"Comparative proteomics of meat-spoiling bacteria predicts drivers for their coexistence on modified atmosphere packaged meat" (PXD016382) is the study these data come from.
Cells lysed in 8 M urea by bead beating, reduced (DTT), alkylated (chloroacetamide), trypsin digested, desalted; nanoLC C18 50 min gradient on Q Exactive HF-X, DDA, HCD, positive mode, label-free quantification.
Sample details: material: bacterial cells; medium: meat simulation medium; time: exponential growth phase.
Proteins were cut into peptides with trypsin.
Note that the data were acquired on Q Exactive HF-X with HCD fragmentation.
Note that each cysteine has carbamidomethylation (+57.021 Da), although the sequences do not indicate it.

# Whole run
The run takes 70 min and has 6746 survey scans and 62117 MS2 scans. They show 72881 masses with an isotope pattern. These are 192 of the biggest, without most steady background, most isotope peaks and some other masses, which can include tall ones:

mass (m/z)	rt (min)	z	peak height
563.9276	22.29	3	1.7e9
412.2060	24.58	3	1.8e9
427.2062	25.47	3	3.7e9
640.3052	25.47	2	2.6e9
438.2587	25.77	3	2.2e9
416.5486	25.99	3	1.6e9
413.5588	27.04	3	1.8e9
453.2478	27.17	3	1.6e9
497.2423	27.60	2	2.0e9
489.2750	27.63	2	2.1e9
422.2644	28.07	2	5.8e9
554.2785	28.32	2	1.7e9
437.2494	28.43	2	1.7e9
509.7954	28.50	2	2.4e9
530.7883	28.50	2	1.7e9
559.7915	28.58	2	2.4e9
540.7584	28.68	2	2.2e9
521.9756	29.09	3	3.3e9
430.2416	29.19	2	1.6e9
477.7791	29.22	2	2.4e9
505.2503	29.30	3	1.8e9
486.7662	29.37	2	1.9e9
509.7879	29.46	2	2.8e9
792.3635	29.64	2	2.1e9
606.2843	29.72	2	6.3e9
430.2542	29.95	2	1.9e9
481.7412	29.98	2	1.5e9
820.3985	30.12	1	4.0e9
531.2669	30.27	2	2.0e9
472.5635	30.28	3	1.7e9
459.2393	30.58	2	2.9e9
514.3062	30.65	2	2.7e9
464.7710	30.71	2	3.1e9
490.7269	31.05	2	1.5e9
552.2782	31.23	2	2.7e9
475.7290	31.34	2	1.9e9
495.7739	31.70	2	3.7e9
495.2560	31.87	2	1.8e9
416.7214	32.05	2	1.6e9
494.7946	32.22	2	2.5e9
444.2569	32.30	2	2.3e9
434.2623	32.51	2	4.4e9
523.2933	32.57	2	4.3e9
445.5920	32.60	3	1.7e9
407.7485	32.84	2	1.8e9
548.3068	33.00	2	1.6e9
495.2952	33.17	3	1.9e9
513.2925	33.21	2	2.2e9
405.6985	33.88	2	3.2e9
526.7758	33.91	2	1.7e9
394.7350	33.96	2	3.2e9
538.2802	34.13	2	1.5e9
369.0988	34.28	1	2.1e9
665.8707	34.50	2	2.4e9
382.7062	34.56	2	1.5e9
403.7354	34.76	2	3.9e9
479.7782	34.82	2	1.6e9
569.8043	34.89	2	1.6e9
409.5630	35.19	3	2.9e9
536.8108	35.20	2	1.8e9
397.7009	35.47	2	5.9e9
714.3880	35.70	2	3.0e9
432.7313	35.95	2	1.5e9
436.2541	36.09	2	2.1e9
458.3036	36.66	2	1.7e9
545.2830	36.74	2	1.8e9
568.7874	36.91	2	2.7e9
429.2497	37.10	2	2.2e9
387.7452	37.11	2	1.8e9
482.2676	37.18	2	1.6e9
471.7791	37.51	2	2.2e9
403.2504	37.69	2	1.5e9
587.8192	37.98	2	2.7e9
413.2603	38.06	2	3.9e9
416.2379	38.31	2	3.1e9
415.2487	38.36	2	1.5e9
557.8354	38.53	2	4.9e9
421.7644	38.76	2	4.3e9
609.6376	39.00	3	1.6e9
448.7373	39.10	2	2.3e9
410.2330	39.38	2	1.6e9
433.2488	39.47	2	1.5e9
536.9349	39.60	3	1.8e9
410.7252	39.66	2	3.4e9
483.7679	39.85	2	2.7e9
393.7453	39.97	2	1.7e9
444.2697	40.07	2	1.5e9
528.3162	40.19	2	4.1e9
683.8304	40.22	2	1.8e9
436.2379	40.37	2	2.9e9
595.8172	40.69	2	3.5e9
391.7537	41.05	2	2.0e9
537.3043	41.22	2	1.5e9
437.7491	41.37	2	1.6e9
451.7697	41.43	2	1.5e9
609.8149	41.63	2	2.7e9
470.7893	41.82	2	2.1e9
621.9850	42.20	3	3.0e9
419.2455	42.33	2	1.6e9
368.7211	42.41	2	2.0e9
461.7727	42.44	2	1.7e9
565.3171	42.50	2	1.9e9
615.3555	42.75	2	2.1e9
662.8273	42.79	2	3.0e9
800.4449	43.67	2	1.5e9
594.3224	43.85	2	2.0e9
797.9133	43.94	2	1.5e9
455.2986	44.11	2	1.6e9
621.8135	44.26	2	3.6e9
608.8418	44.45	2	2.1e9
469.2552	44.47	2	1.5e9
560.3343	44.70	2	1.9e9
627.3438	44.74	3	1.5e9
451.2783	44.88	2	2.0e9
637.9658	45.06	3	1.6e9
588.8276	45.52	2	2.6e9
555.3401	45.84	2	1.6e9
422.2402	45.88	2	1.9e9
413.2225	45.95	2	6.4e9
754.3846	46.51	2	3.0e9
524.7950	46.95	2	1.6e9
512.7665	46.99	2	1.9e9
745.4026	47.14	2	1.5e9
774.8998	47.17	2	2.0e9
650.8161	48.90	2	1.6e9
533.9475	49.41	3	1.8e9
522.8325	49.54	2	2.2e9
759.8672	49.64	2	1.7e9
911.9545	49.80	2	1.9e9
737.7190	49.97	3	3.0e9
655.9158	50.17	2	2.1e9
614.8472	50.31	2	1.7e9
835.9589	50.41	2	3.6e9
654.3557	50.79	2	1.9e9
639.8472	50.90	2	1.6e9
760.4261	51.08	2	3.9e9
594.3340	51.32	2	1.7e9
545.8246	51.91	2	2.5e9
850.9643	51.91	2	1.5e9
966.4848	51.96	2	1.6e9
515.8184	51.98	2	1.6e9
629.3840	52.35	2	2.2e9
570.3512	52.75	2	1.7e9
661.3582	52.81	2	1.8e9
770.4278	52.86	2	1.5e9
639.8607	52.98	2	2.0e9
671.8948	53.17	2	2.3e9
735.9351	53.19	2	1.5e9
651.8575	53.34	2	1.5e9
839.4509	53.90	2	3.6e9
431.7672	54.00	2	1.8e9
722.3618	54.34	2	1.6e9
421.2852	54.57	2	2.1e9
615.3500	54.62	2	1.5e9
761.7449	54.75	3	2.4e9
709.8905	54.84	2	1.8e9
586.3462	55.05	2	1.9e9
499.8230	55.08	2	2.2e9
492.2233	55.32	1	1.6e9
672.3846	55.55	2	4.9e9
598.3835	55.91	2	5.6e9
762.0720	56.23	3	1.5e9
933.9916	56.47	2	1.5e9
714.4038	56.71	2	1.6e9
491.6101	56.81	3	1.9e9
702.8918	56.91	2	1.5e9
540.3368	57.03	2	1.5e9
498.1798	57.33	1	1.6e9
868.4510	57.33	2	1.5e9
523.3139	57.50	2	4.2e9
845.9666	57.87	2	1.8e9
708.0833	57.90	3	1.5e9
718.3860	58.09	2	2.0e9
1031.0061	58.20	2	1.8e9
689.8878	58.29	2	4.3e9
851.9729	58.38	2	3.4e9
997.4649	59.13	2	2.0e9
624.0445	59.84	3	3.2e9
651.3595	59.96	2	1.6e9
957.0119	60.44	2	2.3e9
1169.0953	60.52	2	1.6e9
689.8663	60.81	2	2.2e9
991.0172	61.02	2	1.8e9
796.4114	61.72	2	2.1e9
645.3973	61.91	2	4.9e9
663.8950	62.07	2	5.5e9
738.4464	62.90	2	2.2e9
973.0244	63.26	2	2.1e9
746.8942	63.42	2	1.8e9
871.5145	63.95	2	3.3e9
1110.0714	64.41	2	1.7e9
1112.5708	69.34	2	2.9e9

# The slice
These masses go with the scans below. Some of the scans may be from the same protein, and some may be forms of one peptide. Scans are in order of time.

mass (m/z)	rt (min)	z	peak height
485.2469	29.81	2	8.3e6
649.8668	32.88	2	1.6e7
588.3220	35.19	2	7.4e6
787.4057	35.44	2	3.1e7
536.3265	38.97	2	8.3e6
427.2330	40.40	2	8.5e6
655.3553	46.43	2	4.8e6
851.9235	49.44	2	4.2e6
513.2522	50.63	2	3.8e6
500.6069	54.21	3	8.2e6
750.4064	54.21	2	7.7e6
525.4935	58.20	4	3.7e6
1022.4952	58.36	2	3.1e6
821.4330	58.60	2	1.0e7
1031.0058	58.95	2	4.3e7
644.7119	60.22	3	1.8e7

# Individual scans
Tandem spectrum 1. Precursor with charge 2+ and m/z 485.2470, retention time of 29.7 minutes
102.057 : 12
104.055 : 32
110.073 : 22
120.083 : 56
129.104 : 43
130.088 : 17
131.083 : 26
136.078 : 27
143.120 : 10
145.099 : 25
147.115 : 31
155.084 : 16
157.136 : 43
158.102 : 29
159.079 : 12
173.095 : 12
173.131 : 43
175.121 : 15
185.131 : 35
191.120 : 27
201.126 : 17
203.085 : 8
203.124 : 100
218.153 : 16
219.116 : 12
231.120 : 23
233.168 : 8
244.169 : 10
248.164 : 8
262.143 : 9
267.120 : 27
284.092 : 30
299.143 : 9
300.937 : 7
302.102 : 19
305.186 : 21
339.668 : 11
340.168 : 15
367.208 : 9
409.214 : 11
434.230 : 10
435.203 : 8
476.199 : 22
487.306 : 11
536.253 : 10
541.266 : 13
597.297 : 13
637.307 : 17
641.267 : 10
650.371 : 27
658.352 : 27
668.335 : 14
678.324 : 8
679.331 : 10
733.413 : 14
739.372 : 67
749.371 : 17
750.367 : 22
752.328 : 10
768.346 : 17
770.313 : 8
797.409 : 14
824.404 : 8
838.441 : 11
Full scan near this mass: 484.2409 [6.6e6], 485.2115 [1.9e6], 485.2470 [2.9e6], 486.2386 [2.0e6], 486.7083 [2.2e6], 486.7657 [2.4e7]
Proposed sequence: MVAAYETGK
Chance of being right: 0.98
Lower-ranked matches: none in contention
Source protein: Transaldolase (CKN69_07175, A0A2R8A3V5)
Fragment annotation: 102.057 imm(E) | 104.055 imm(M) | 129.104 y(1)-H2O | 130.088 y(1)-NH3 | 136.078 imm(Y) | 147.115 y(1) | 203.124 a(2) | 231.120 b(2) | 305.186 y(3) | 434.230 y(4) | 597.297 y(5) | 668.335 y(6) | 739.372 y(7) | 838.441 y(8)

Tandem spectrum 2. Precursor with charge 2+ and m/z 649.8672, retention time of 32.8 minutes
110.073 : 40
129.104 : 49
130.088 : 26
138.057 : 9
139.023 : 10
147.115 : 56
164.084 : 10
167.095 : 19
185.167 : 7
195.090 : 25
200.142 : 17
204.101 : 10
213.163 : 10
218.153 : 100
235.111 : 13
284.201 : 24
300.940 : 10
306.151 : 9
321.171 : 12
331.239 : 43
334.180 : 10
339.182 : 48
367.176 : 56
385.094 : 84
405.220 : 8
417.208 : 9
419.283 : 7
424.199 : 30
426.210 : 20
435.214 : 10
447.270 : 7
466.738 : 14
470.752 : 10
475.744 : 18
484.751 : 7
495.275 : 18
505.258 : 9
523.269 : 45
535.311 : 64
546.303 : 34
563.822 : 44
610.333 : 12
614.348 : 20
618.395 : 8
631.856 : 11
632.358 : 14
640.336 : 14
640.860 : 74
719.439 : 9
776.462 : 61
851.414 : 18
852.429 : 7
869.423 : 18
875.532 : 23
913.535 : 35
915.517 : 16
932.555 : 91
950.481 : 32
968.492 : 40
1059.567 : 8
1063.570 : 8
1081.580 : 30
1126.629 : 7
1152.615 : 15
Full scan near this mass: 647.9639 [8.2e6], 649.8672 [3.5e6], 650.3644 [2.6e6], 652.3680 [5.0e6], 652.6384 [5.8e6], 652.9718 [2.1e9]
Proposed sequence: unknown

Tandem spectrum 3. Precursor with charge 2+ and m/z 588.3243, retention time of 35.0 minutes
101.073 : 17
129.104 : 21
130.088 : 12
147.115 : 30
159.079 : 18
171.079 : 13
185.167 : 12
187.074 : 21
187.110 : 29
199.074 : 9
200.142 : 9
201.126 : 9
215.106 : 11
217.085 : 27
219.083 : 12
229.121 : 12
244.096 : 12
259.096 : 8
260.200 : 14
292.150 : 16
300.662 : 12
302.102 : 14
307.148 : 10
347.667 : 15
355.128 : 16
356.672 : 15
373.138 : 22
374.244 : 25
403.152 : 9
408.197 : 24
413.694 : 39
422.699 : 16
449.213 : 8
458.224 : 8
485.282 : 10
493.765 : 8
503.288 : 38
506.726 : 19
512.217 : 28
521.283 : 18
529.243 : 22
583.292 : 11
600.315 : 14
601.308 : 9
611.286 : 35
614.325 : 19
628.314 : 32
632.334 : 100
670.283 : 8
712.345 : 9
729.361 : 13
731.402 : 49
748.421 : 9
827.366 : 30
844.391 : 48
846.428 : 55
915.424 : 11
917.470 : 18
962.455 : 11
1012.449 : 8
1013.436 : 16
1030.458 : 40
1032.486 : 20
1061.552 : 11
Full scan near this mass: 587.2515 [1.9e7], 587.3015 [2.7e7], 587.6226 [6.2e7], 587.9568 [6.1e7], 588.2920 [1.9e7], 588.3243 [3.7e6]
Proposed sequence: IGQQNIITCK at M+1
Chance of being right: 0.85
Lower-ranked matches: none in contention
Source protein: DNA-binding response regulator (CKN69_01240, A0A7Z8G661)
Fragment annotation: 101.073 imm(Q) | 129.104 y(1)-H2O | 130.088 y(1)-NH3 | 147.115 y(1) | 307.148 y(2) | 408.197 y(3) | 493.765 y(8)-H2O²⁺ | 521.283 y(4) | 1061.552 y(9)

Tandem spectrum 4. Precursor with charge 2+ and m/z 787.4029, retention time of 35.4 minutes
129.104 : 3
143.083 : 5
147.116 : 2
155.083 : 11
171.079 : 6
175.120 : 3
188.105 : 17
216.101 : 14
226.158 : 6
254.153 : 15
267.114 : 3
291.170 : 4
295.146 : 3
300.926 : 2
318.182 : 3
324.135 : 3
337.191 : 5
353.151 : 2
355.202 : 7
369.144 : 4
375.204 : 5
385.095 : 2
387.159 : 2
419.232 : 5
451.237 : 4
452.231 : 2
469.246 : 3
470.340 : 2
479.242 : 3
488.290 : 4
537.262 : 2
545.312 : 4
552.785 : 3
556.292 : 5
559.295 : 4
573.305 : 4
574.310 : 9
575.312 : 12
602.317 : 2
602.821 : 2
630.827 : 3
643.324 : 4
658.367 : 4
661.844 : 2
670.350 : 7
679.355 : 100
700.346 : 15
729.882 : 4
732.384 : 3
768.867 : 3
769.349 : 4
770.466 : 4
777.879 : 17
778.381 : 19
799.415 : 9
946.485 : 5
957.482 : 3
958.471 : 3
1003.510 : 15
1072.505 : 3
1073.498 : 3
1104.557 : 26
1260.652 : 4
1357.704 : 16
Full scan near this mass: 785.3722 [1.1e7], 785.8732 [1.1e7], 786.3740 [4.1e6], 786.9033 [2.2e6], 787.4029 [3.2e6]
Proposed sequence: no peptide assigned

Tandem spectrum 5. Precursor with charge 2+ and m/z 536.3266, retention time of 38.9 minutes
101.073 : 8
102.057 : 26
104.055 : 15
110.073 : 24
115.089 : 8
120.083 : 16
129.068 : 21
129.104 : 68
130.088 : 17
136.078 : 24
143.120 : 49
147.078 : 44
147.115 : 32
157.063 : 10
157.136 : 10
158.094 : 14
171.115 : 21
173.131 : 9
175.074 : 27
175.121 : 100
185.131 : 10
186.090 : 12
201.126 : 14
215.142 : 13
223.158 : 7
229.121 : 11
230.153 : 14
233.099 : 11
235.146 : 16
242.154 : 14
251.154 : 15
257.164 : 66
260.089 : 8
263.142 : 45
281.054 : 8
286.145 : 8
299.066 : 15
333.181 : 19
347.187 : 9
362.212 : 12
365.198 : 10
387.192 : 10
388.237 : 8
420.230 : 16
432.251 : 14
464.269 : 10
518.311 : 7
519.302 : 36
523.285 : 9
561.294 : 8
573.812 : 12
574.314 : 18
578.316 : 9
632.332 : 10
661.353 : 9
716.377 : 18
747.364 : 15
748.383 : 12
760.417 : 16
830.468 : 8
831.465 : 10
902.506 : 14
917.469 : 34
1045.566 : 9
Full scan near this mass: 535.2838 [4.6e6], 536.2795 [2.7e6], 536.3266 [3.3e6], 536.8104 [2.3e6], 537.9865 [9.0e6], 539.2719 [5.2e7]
Proposed sequence: no peptide assigned

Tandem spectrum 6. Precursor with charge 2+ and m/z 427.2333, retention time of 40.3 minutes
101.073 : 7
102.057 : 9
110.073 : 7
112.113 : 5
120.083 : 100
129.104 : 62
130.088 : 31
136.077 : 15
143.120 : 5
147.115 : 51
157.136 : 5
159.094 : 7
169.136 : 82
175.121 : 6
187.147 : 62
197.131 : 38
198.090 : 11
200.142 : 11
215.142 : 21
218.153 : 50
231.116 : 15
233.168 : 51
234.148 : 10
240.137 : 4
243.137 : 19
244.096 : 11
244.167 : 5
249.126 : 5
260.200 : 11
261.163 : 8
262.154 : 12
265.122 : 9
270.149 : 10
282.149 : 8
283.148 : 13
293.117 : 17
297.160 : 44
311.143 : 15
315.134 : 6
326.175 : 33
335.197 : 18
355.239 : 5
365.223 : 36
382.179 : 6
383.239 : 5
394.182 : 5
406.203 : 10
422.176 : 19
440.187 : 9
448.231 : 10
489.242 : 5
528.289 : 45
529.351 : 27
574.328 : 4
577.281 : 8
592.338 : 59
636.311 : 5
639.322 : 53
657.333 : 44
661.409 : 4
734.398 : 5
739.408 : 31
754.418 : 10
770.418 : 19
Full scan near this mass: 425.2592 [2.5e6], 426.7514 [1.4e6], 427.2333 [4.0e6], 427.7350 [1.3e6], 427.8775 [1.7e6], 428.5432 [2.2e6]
Proposed sequence: T[Dehydrated]LEYFAK
Chance of being right: 0.90
Lower-ranked matches: none in contention
Source protein: Glyceraldehyde-3-phosphate dehydrogenase (gap, A0A2R7ZY66)
Fragment annotation: 102.057 imm(E) | 120.083 imm(F) | 129.104 y(1)-H2O | 130.088 y(1)-NH3 | 136.077 imm(Y) | 147.115 y(1) | 169.136 a(2) | 197.131 b(2) | 200.142 y(2)-H2O | 215.142 internal LE-CO | 218.153 y(2) | 243.137 internal LE | 265.122 internal EY-CO | 283.148 internal YF-CO | 293.117 internal EY | 311.143 internal YF | 326.175 b(3) | 365.223 y(3) | 382.179 internal YFA | 406.203 internal LEY | 422.176 internal EYF-H2O | 440.187 internal EYF | 489.242 b(4) | 528.289 y(4) | 636.311 b(5) | 639.322 y(5)-H2O | 657.333 y(5) | 770.418 y(6)

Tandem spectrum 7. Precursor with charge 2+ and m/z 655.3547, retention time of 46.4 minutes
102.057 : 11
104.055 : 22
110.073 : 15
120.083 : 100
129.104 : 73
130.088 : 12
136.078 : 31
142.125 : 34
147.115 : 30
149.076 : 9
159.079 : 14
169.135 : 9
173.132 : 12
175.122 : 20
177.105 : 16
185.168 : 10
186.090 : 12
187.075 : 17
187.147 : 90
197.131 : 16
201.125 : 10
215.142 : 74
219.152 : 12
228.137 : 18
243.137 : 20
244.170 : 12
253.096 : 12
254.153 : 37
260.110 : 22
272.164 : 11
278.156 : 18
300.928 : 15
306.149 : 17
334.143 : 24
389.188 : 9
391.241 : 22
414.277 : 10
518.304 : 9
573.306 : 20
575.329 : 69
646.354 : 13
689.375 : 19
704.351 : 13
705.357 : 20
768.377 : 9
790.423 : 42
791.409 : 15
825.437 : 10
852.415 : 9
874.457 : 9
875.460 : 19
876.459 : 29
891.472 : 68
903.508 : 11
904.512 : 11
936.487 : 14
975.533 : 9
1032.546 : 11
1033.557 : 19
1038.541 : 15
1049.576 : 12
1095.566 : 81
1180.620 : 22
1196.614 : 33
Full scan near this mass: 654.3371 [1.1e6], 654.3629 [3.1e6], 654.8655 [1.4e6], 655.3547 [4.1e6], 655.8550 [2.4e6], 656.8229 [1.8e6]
Proposed sequence: ITGFTTNPSLMK
Chance of being right: 0.99
Lower-ranked matches: none in contention
Source protein: Transaldolase (CKN69_07175, A0A2R8A3V5)
Fragment annotation: 104.055 imm(M) | 120.083 imm(F) | 129.104 y(1)-H2O | 130.088 y(1)-NH3 | 147.115 y(1) | 159.079 internal TG | 173.132 internal SL-CO | 187.147 a(2) | 197.131 b(2)-H2O | 201.125 internal SL | 215.142 b(2) | 244.170 a(3) | 254.153 b(3)-H2O | 272.164 b(3) | 278.156 y(2) | 306.149 internal TGF | 391.241 y(3) | 575.329 y(5) | 646.354 parent-H2O²⁺ | 689.375 y(6) | 790.423 y(7) | 891.472 y(8) | 1032.546 b(10) | 1038.541 y(9) | 1095.566 y(10) | 1196.614 y(11)

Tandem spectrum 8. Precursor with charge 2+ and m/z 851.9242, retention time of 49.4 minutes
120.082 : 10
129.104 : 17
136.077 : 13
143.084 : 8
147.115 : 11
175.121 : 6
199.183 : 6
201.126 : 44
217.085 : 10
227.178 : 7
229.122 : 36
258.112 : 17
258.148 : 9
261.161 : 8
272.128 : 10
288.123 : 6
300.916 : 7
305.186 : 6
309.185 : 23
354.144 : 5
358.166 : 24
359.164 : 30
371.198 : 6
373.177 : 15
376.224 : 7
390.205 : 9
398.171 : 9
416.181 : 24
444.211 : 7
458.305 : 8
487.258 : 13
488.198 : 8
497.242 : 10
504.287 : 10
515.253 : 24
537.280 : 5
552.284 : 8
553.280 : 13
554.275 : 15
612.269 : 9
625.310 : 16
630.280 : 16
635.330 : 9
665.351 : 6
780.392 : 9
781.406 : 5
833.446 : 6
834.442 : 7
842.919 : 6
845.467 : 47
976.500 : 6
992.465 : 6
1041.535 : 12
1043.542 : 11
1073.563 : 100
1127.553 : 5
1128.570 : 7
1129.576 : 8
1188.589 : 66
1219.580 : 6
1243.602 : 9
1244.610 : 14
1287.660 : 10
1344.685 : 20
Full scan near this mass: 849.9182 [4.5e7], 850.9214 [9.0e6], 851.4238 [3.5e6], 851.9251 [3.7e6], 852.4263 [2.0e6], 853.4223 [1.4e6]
Proposed sequence: AADTGVDPMPLMQASAK
Chance of being right: 0.99
Lower-ranked matches: none in contention
Source protein: Transaldolase (CKN69_07175, A0A2R8A3V5)
Fragment annotation: 129.104 y(1)-H2O | 143.084 b(2) | 147.115 y(1) | 201.126 y(2)-NH3 | 217.085 internal DT | 258.112 b(3) | 258.148 internal TGV | 272.128 internal GVD | 288.123 internal ADT | 305.186 y(3) | 359.164 b(4) | 373.177 internal DTGV | 376.224 y(4) | 398.171 b(5)-H2O | 416.181 b(5) | 487.258 y(5)-NH3 | 497.242 b(6)-H2O | 504.287 y(5) | 515.253 b(6) | 537.280 y(10)²⁺ | 612.269 b(7)-H2O | 630.280 b(7) | 635.330 y(6) | 842.919 parent-H2O²⁺ | 845.467 y(8) | 976.500 y(9) | 1073.563 y(10) | 1188.589 y(11) | 1287.660 y(12) | 1344.685 y(13)

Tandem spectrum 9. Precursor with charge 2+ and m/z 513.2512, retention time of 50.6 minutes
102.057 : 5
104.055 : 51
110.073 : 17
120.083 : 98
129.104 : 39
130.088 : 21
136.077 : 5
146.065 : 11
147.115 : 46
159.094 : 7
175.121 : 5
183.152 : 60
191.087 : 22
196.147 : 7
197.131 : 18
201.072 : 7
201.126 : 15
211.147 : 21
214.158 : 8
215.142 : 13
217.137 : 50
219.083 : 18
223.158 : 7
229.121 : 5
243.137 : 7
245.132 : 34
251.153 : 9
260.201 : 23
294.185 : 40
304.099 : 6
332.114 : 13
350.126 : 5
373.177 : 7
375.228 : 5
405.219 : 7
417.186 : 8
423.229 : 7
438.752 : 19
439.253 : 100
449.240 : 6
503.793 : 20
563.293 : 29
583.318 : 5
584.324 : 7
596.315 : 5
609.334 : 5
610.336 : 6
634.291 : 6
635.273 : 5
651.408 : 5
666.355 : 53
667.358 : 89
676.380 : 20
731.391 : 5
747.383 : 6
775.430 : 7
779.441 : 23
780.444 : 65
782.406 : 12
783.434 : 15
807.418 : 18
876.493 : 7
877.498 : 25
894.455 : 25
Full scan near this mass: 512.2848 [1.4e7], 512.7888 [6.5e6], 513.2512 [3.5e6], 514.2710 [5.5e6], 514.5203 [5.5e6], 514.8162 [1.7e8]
Proposed sequence: MSMIGMDLK
Chance of being right: 0.99
Lower-ranked matches: none in contention
Source protein: Transaldolase (CKN69_07175, A0A2R8A3V5)
Fragment annotation: 104.055 imm(M) | 129.104 y(1)-H2O | 130.088 y(1)-NH3 | 147.115 y(1) | 191.087 a(2) | 201.072 b(2)-H2O | 219.083 b(2) | 260.201 y(2) | 304.099 internal GMD | 332.114 b(3)-H2O | 350.126 b(3) | 375.228 y(3) | 417.186 internal IGMD | 563.293 y(5) | 676.380 y(6) | 807.418 y(7) | 894.455 y(8)
Probable second peptide in the scan: FPIGSVEFK, 2+, precursor 512.29. Ions: 245.132 b(2) | 294.185 y(2) | 423.229 y(3) | 609.334 y(5) | 666.355 y(6) | 779.441 y(7) | 876.493 y(8)

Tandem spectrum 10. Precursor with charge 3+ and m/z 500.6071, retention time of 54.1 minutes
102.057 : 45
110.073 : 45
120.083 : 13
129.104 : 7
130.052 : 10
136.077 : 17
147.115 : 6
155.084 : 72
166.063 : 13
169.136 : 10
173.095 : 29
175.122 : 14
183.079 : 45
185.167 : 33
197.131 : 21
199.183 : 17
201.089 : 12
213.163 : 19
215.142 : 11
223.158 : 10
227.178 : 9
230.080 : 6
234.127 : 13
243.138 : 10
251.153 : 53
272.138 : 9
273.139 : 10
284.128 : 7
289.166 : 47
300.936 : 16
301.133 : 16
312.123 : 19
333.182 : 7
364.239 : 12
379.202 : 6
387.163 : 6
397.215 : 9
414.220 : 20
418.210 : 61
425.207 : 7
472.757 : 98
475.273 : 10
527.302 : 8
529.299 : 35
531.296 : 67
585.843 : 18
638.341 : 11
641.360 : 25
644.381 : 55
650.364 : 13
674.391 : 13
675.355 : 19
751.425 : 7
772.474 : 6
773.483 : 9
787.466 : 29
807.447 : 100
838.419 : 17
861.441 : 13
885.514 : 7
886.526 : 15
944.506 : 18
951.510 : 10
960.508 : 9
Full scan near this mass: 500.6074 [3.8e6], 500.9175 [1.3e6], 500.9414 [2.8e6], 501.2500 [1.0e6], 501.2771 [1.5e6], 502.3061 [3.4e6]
Proposed sequence: EAEILHYLIENR
Chance of being right: 0.99
Lower-ranked matches: none in contention
Source protein: DNA-binding response regulator (CKN69_01240, A0A7Z8G661)
Fragment annotation: 102.057 a(1) | 110.073 imm(H) | 136.077 imm(Y) | 173.095 a(2) | 175.122 y(1) | 183.079 b(2)-H2O | 199.183 internal IL-CO | 201.089 b(2) | 215.142 internal EI-CO | 223.158 internal LH-CO | 227.178 internal IL | 243.138 internal EI | 251.153 internal LH | 272.138 y(2)-NH3 | 273.139 internal HY-CO | 289.166 y(2) | 301.133 internal HY | 312.123 b(3)-H2O | 364.239 internal ILH | 414.220 internal LHY | 418.210 y(3) | 425.207 b(4)-H2O | 472.757 y(7)²⁺ | 527.302 internal ILHY | 529.299 y(8)²⁺ | 531.296 y(4) | 585.843 y(9)²⁺ | 641.360 y(10)-H2O²⁺ | 644.381 y(5) | 650.364 y(10)²⁺ | 675.355 b(6)-H2O | 807.447 y(6) | 838.419 b(7)-H2O | 944.506 y(7) | 951.510 b(8)-H2O

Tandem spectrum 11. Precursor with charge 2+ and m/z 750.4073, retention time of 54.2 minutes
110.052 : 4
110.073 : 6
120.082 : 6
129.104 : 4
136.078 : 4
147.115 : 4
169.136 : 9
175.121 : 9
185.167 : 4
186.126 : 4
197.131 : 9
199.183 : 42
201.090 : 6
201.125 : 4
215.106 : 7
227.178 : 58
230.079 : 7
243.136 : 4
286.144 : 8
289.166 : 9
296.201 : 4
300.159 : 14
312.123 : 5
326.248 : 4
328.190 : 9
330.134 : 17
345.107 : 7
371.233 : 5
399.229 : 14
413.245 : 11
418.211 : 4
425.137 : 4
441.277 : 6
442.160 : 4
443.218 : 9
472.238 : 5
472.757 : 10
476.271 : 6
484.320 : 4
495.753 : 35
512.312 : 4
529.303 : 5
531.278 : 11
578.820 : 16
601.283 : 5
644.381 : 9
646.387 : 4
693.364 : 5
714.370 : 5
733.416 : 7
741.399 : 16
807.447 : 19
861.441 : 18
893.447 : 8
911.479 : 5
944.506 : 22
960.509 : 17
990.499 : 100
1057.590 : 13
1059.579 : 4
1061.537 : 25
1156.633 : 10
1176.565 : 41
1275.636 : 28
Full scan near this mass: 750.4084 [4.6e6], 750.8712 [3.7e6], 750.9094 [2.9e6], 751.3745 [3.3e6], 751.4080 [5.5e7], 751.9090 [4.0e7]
Same neutral mass as scan 10, at another charge and at about the same time. The peaks in common include that scan's y(1), y(2), y(3), y(5), y(6), y(7), y(7)²⁺ and y(8)²⁺.
Proposed sequence: EAEILHYLIENR
Chance of being right: 0.99
Lower-ranked matches: none in contention
Source protein: DNA-binding response regulator (CKN69_01240, A0A7Z8G661)
Fragment annotation: 110.073 imm(H) | 136.078 imm(Y) | 175.121 y(1) | 201.090 b(2) | 289.166 y(2) | 312.123 b(3)-H2O | 330.134 b(3) | 418.211 y(3) | 443.218 b(4) | 472.757 y(7)²⁺ | 529.303 y(8)²⁺ | 644.381 y(5) | 693.364 b(6) | 741.399 parent-H2O²⁺ | 807.447 y(6) | 944.506 y(7) | 1057.590 y(8)

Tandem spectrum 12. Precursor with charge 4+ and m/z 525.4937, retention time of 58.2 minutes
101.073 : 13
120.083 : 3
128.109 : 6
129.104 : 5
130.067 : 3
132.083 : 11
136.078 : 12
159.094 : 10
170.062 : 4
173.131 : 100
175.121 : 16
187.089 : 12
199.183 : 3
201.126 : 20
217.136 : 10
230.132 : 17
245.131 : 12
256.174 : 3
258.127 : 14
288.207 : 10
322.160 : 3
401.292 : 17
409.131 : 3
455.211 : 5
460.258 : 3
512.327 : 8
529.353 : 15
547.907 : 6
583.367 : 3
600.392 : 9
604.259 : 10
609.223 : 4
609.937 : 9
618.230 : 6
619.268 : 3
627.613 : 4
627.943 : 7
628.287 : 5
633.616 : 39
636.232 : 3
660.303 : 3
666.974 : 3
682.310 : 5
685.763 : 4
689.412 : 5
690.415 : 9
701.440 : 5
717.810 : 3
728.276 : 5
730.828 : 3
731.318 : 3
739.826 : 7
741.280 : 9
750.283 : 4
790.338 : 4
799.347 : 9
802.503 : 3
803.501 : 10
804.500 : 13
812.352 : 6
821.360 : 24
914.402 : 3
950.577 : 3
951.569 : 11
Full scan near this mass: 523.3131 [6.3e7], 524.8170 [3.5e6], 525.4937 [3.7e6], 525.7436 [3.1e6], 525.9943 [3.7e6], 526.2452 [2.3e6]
Proposed sequence: TVAWYDNEMSYTAQLIR and a calcium ion in place of two protons (+37.947 Da), position not fixed by the fragments
Chance of being right: 0.90
Lower-ranked matches: none in contention
Source protein: Glyceraldehyde-3-phosphate dehydrogenase (gap, A0A2R7ZY66)
Fragment annotation: 101.073 imm(Q) | 136.078 imm(Y) | 159.094 imm(W) | 173.131 a(2) | 175.121 y(1) | 201.126 b(2) | 230.132 internal AW-CO | 258.127 internal AW | 288.207 y(2) | 401.292 y(3) | 512.327 y(4)-NH3 | 529.353 y(4) | 583.367 y(5)-NH3 | 600.392 y(5) | 682.310 y(11)²⁺ | 701.440 y(6) | 730.828 y(12)-H2O²⁺ | 731.318 y(12)-NH3²⁺ | 739.826 y(12)²⁺ | 812.352 y(13)-H2O²⁺ | 821.360 y(13)²⁺ | 914.402 y(14)²⁺

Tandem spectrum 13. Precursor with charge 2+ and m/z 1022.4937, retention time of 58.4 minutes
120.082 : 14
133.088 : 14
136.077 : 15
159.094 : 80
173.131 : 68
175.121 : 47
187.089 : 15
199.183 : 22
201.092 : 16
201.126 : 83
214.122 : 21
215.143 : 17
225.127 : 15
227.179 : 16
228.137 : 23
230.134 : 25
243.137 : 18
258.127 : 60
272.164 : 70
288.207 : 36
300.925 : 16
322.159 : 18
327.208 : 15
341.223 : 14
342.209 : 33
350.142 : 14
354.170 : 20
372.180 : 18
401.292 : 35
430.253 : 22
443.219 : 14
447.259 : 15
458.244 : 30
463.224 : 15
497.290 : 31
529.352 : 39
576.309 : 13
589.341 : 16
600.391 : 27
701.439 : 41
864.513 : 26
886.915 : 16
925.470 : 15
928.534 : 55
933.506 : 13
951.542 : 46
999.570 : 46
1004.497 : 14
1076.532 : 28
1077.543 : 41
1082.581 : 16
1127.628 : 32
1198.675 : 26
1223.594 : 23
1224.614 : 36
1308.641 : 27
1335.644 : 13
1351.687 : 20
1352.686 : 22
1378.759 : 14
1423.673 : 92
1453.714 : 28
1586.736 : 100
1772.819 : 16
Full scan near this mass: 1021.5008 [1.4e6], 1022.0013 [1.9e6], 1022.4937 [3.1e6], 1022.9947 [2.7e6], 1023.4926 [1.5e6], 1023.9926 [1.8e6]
Compared with scan 12, the neutral mass is about 54.97 Da lighter. Shared peaks include that scan's b(2), y(1), y(2), y(3), y(4), y(5) and y(6). Moved by the same mass, divided by the ion's charge: scan 12's y(14)²⁺ to 886.915.
Proposed sequence: TVAWYDN[Ammonia-loss]EMSYTAQLIR
Chance of being right: 0.75
Lower-ranked matches: none in contention
Source protein: Glyceraldehyde-3-phosphate dehydrogenase (gap, A0A2R7ZY66), if the peptide is right
Fragment annotation: 136.077 imm(Y) | 159.094 imm(W) | 173.131 a(2) | 175.121 y(1) | 199.183 internal LI-CO | 201.126 b(2) | 227.179 internal LI | 230.134 internal AW-CO | 258.127 internal AW | 272.164 b(3) | 288.207 y(2) | 401.292 y(3) | 430.253 a(4) | 458.244 b(4) | 529.352 y(4) | 600.391 y(5) | 701.439 y(6) | 864.513 y(7) | 886.915 y(14)²⁺ | 951.542 y(8) | 1082.581 y(9) | 1308.641 y(11) | 1423.673 y(12) | 1586.736 y(13) | 1772.819 y(14)

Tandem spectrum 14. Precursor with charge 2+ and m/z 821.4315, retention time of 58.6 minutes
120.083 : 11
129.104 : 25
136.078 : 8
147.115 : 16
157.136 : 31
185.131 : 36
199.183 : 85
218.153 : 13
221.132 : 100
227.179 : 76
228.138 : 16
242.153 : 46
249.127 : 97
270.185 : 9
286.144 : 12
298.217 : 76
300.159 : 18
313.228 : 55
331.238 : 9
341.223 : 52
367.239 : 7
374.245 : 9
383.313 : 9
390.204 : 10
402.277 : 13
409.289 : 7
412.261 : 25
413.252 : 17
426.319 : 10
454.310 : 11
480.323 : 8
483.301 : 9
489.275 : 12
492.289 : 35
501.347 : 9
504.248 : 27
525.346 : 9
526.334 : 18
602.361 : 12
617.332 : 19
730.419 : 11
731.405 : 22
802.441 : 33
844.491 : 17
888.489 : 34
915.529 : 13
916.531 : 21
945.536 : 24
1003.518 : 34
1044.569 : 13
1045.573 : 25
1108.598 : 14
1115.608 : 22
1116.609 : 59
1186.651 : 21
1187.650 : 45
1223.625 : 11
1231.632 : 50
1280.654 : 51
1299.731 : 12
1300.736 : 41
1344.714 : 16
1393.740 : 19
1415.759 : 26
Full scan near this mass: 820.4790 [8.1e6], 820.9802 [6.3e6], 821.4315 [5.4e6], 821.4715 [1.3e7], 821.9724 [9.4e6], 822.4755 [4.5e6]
Proposed sequence: TFIGDYTIELDNLK
Chance of being right: 0.99
Lower-ranked matches: none in contention
Source protein: DNA-binding response regulator (CKN69_01240, A0A7Z8G661)
Fragment annotation: 120.083 imm(F) | 129.104 y(1)-H2O | 136.078 imm(Y) | 147.115 y(1) | 221.132 a(2) | 249.127 b(2) | 286.144 internal IGD | 374.245 y(3) | 489.275 y(4) | 602.361 y(5) | 731.405 y(6) | 844.491 y(7) | 945.536 y(8) | 1108.598 y(9) | 1223.625 y(10) | 1280.654 y(11) | 1393.740 y(12)
Probable second peptide in the scan: LAGVLAAELGEDVALAK, 2+, precursor 820.48. Ions: 185.131 b(2) | 218.153 y(2) | 242.153 b(3) | 331.238 y(3) | 341.223 b(4) | 402.277 y(4) | 454.310 b(5) | 501.347 y(5) | 525.346 b(6) | 802.441 y(8) | 915.529 y(9) | 1044.569 y(10) | 1115.608 y(11) | 1186.651 y(12) | 1299.731 y(13)

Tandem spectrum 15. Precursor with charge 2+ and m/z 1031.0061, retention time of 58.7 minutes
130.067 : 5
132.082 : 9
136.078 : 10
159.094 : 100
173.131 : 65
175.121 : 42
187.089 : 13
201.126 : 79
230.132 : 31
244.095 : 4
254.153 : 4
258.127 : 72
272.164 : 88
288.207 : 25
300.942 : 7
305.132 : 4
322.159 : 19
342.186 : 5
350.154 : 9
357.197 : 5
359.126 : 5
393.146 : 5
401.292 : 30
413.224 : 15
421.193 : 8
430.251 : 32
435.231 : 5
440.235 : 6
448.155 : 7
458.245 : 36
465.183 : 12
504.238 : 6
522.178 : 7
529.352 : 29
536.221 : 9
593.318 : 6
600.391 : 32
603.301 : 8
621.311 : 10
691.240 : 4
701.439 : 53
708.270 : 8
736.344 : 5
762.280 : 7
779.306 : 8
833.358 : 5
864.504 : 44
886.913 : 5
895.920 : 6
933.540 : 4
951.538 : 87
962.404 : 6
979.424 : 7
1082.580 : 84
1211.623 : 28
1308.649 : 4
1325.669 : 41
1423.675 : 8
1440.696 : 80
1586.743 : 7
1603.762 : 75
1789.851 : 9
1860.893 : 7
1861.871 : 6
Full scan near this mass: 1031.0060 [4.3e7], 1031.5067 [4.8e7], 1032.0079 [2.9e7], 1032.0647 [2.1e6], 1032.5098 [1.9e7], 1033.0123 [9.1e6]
Against scan 12, this peptide measures about 37.95 Da lighter. The peaks in common include scan 12's b(2), y(1), y(2), y(3), y(4), y(5) and y(6).
Proposed sequence: TVAWYDNEMSYTAQLIR
Chance of being right: 0.99
Lower-ranked matches: none in contention
Source protein: Glyceraldehyde-3-phosphate dehydrogenase (gap, A0A2R7ZY66)
Fragment annotation: 136.078 imm(Y) | 159.094 imm(W) | 173.131 a(2) | 175.121 y(1) | 201.126 b(2) | 230.132 internal AW-CO | 244.095 internal NE | 254.153 b(3)-H2O | 258.127 internal AW | 272.164 b(3) | 288.207 y(2) | 322.159 internal WY-CO | 350.154 internal WY | 357.197 internal VAW | 359.126 internal DNE | 393.146 internal YDN | 401.292 y(3) | 421.193 internal AWY | 430.251 a(4) | 440.235 b(4)-H2O | 458.245 b(4) | 465.183 internal WYD | 529.352 y(4) | 536.221 internal AWYD | 593.318 a(5) | 600.391 y(5) | 603.301 b(5)-H2O | 621.311 b(5) | 701.439 y(6) | 736.344 b(6) | 833.358 b(7)-NH3 | 864.504 y(7) | 886.913 y(14)-NH3²⁺ | 951.538 y(8) | 962.404 b(8)-NH3 | 979.424 b(8) | 1082.580 y(9) | 1211.623 y(10) | 1308.649 y(11)-NH3 | 1325.669 y(11) | 1423.675 y(12)-NH3 | 1440.696 y(12) | 1586.743 y(13)-NH3 | 1603.762 y(13) | 1789.851 y(14) | 1860.893 y(15)

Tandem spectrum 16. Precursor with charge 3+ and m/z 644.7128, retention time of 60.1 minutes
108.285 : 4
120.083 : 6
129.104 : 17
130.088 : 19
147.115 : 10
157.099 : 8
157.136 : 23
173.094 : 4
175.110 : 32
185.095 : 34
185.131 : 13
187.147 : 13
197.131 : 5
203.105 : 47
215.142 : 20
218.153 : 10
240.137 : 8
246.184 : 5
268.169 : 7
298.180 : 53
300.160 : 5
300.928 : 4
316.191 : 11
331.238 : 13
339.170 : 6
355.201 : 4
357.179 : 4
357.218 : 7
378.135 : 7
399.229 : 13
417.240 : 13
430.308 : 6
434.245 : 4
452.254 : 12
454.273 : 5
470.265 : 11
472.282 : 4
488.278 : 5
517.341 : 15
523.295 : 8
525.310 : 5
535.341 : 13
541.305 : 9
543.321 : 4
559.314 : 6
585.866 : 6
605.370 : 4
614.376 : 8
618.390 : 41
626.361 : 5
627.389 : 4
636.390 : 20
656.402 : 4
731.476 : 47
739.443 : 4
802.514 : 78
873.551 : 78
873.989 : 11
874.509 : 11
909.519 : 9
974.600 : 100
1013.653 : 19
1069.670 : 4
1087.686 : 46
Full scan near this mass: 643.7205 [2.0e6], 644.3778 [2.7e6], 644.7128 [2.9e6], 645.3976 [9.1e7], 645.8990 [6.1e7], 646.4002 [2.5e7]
Proposed sequence: LADDFVEKPFSPLLLVK at M+1
Chance of being right: 0.70
Lower-ranked matches: none in contention
Source protein: DNA-binding response regulator (CKN69_01240, A0A7Z8G661), if the peptide is right
Fragment annotation: 120.083 imm(F) | 129.104 y(1)-H2O | 130.088 y(1)-NH3 | 147.115 y(1) | 157.136 a(2) | 185.131 b(2) | 246.184 y(2) | 300.160 b(3) | 627.389 y(11)-NH3²⁺ | 909.519 y(16)²⁺ | 1013.653 y(9)

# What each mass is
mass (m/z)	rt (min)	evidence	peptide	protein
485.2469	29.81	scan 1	MVAAYETGK	Transaldolase (A0A2R8A3V5)
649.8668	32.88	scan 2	unknown	-
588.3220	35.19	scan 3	IGQQNIITCK at M+1	DNA-binding response regulator (A0A7Z8G661)
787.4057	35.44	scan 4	unknown	-
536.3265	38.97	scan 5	unknown	-
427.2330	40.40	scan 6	T[Dehydrated]LEYFAK	gap
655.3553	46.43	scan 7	ITGFTTNPSLMK	Transaldolase (A0A2R8A3V5)
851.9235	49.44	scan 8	AADTGVDPMPLMQASAK	Transaldolase (A0A2R8A3V5)
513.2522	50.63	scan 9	MSMIGMDLK	Transaldolase (A0A2R8A3V5)
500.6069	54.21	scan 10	EAEILHYLIENR	DNA-binding response regulator (A0A7Z8G661)
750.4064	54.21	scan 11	EAEILHYLIENR	DNA-binding response regulator (A0A7Z8G661)
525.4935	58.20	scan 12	TVAWYDNEMSYTAQLIR with a calcium ion in place of two protons (+37.947 Da) (unlocalised)	gap
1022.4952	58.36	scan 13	TVAWYDN[Ammonia-loss]EMSYTAQLIR (uncertain)	gap, if the peptide is right
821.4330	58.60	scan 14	TFIGDYTIELDNLK	DNA-binding response regulator (A0A7Z8G661)
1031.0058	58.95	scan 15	TVAWYDNEMSYTAQLIR	gap
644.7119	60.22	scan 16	LADDFVEKPFSPLLLVK at M+1 (uncertain)	DNA-binding response regulator (A0A7Z8G661), if the peptide is right

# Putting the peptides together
- Scans 1, 7, 8 and 9: 4 peptides of Transaldolase (CKN69_07175, A0A2R8A3V5). These scans cover residues 19-39, 149-165 and 207-215 of its 237 residues.
- Scans 3, 10, 11 and 14: 3 peptides of DNA-binding response regulator (CKN69_01240, A0A7Z8G661). These scans cover residues 129-142, 156-167 and 203-212 of its 220 residues. Scan 16 may belong here too.
- Scans 6, 12 and 15: 2 peptides of Glyceraldehyde-3-phosphate dehydrogenase (gap, A0A2R7ZY66). These scans cover residues 309-332 of its 334 residues. Scan 13 may belong here too.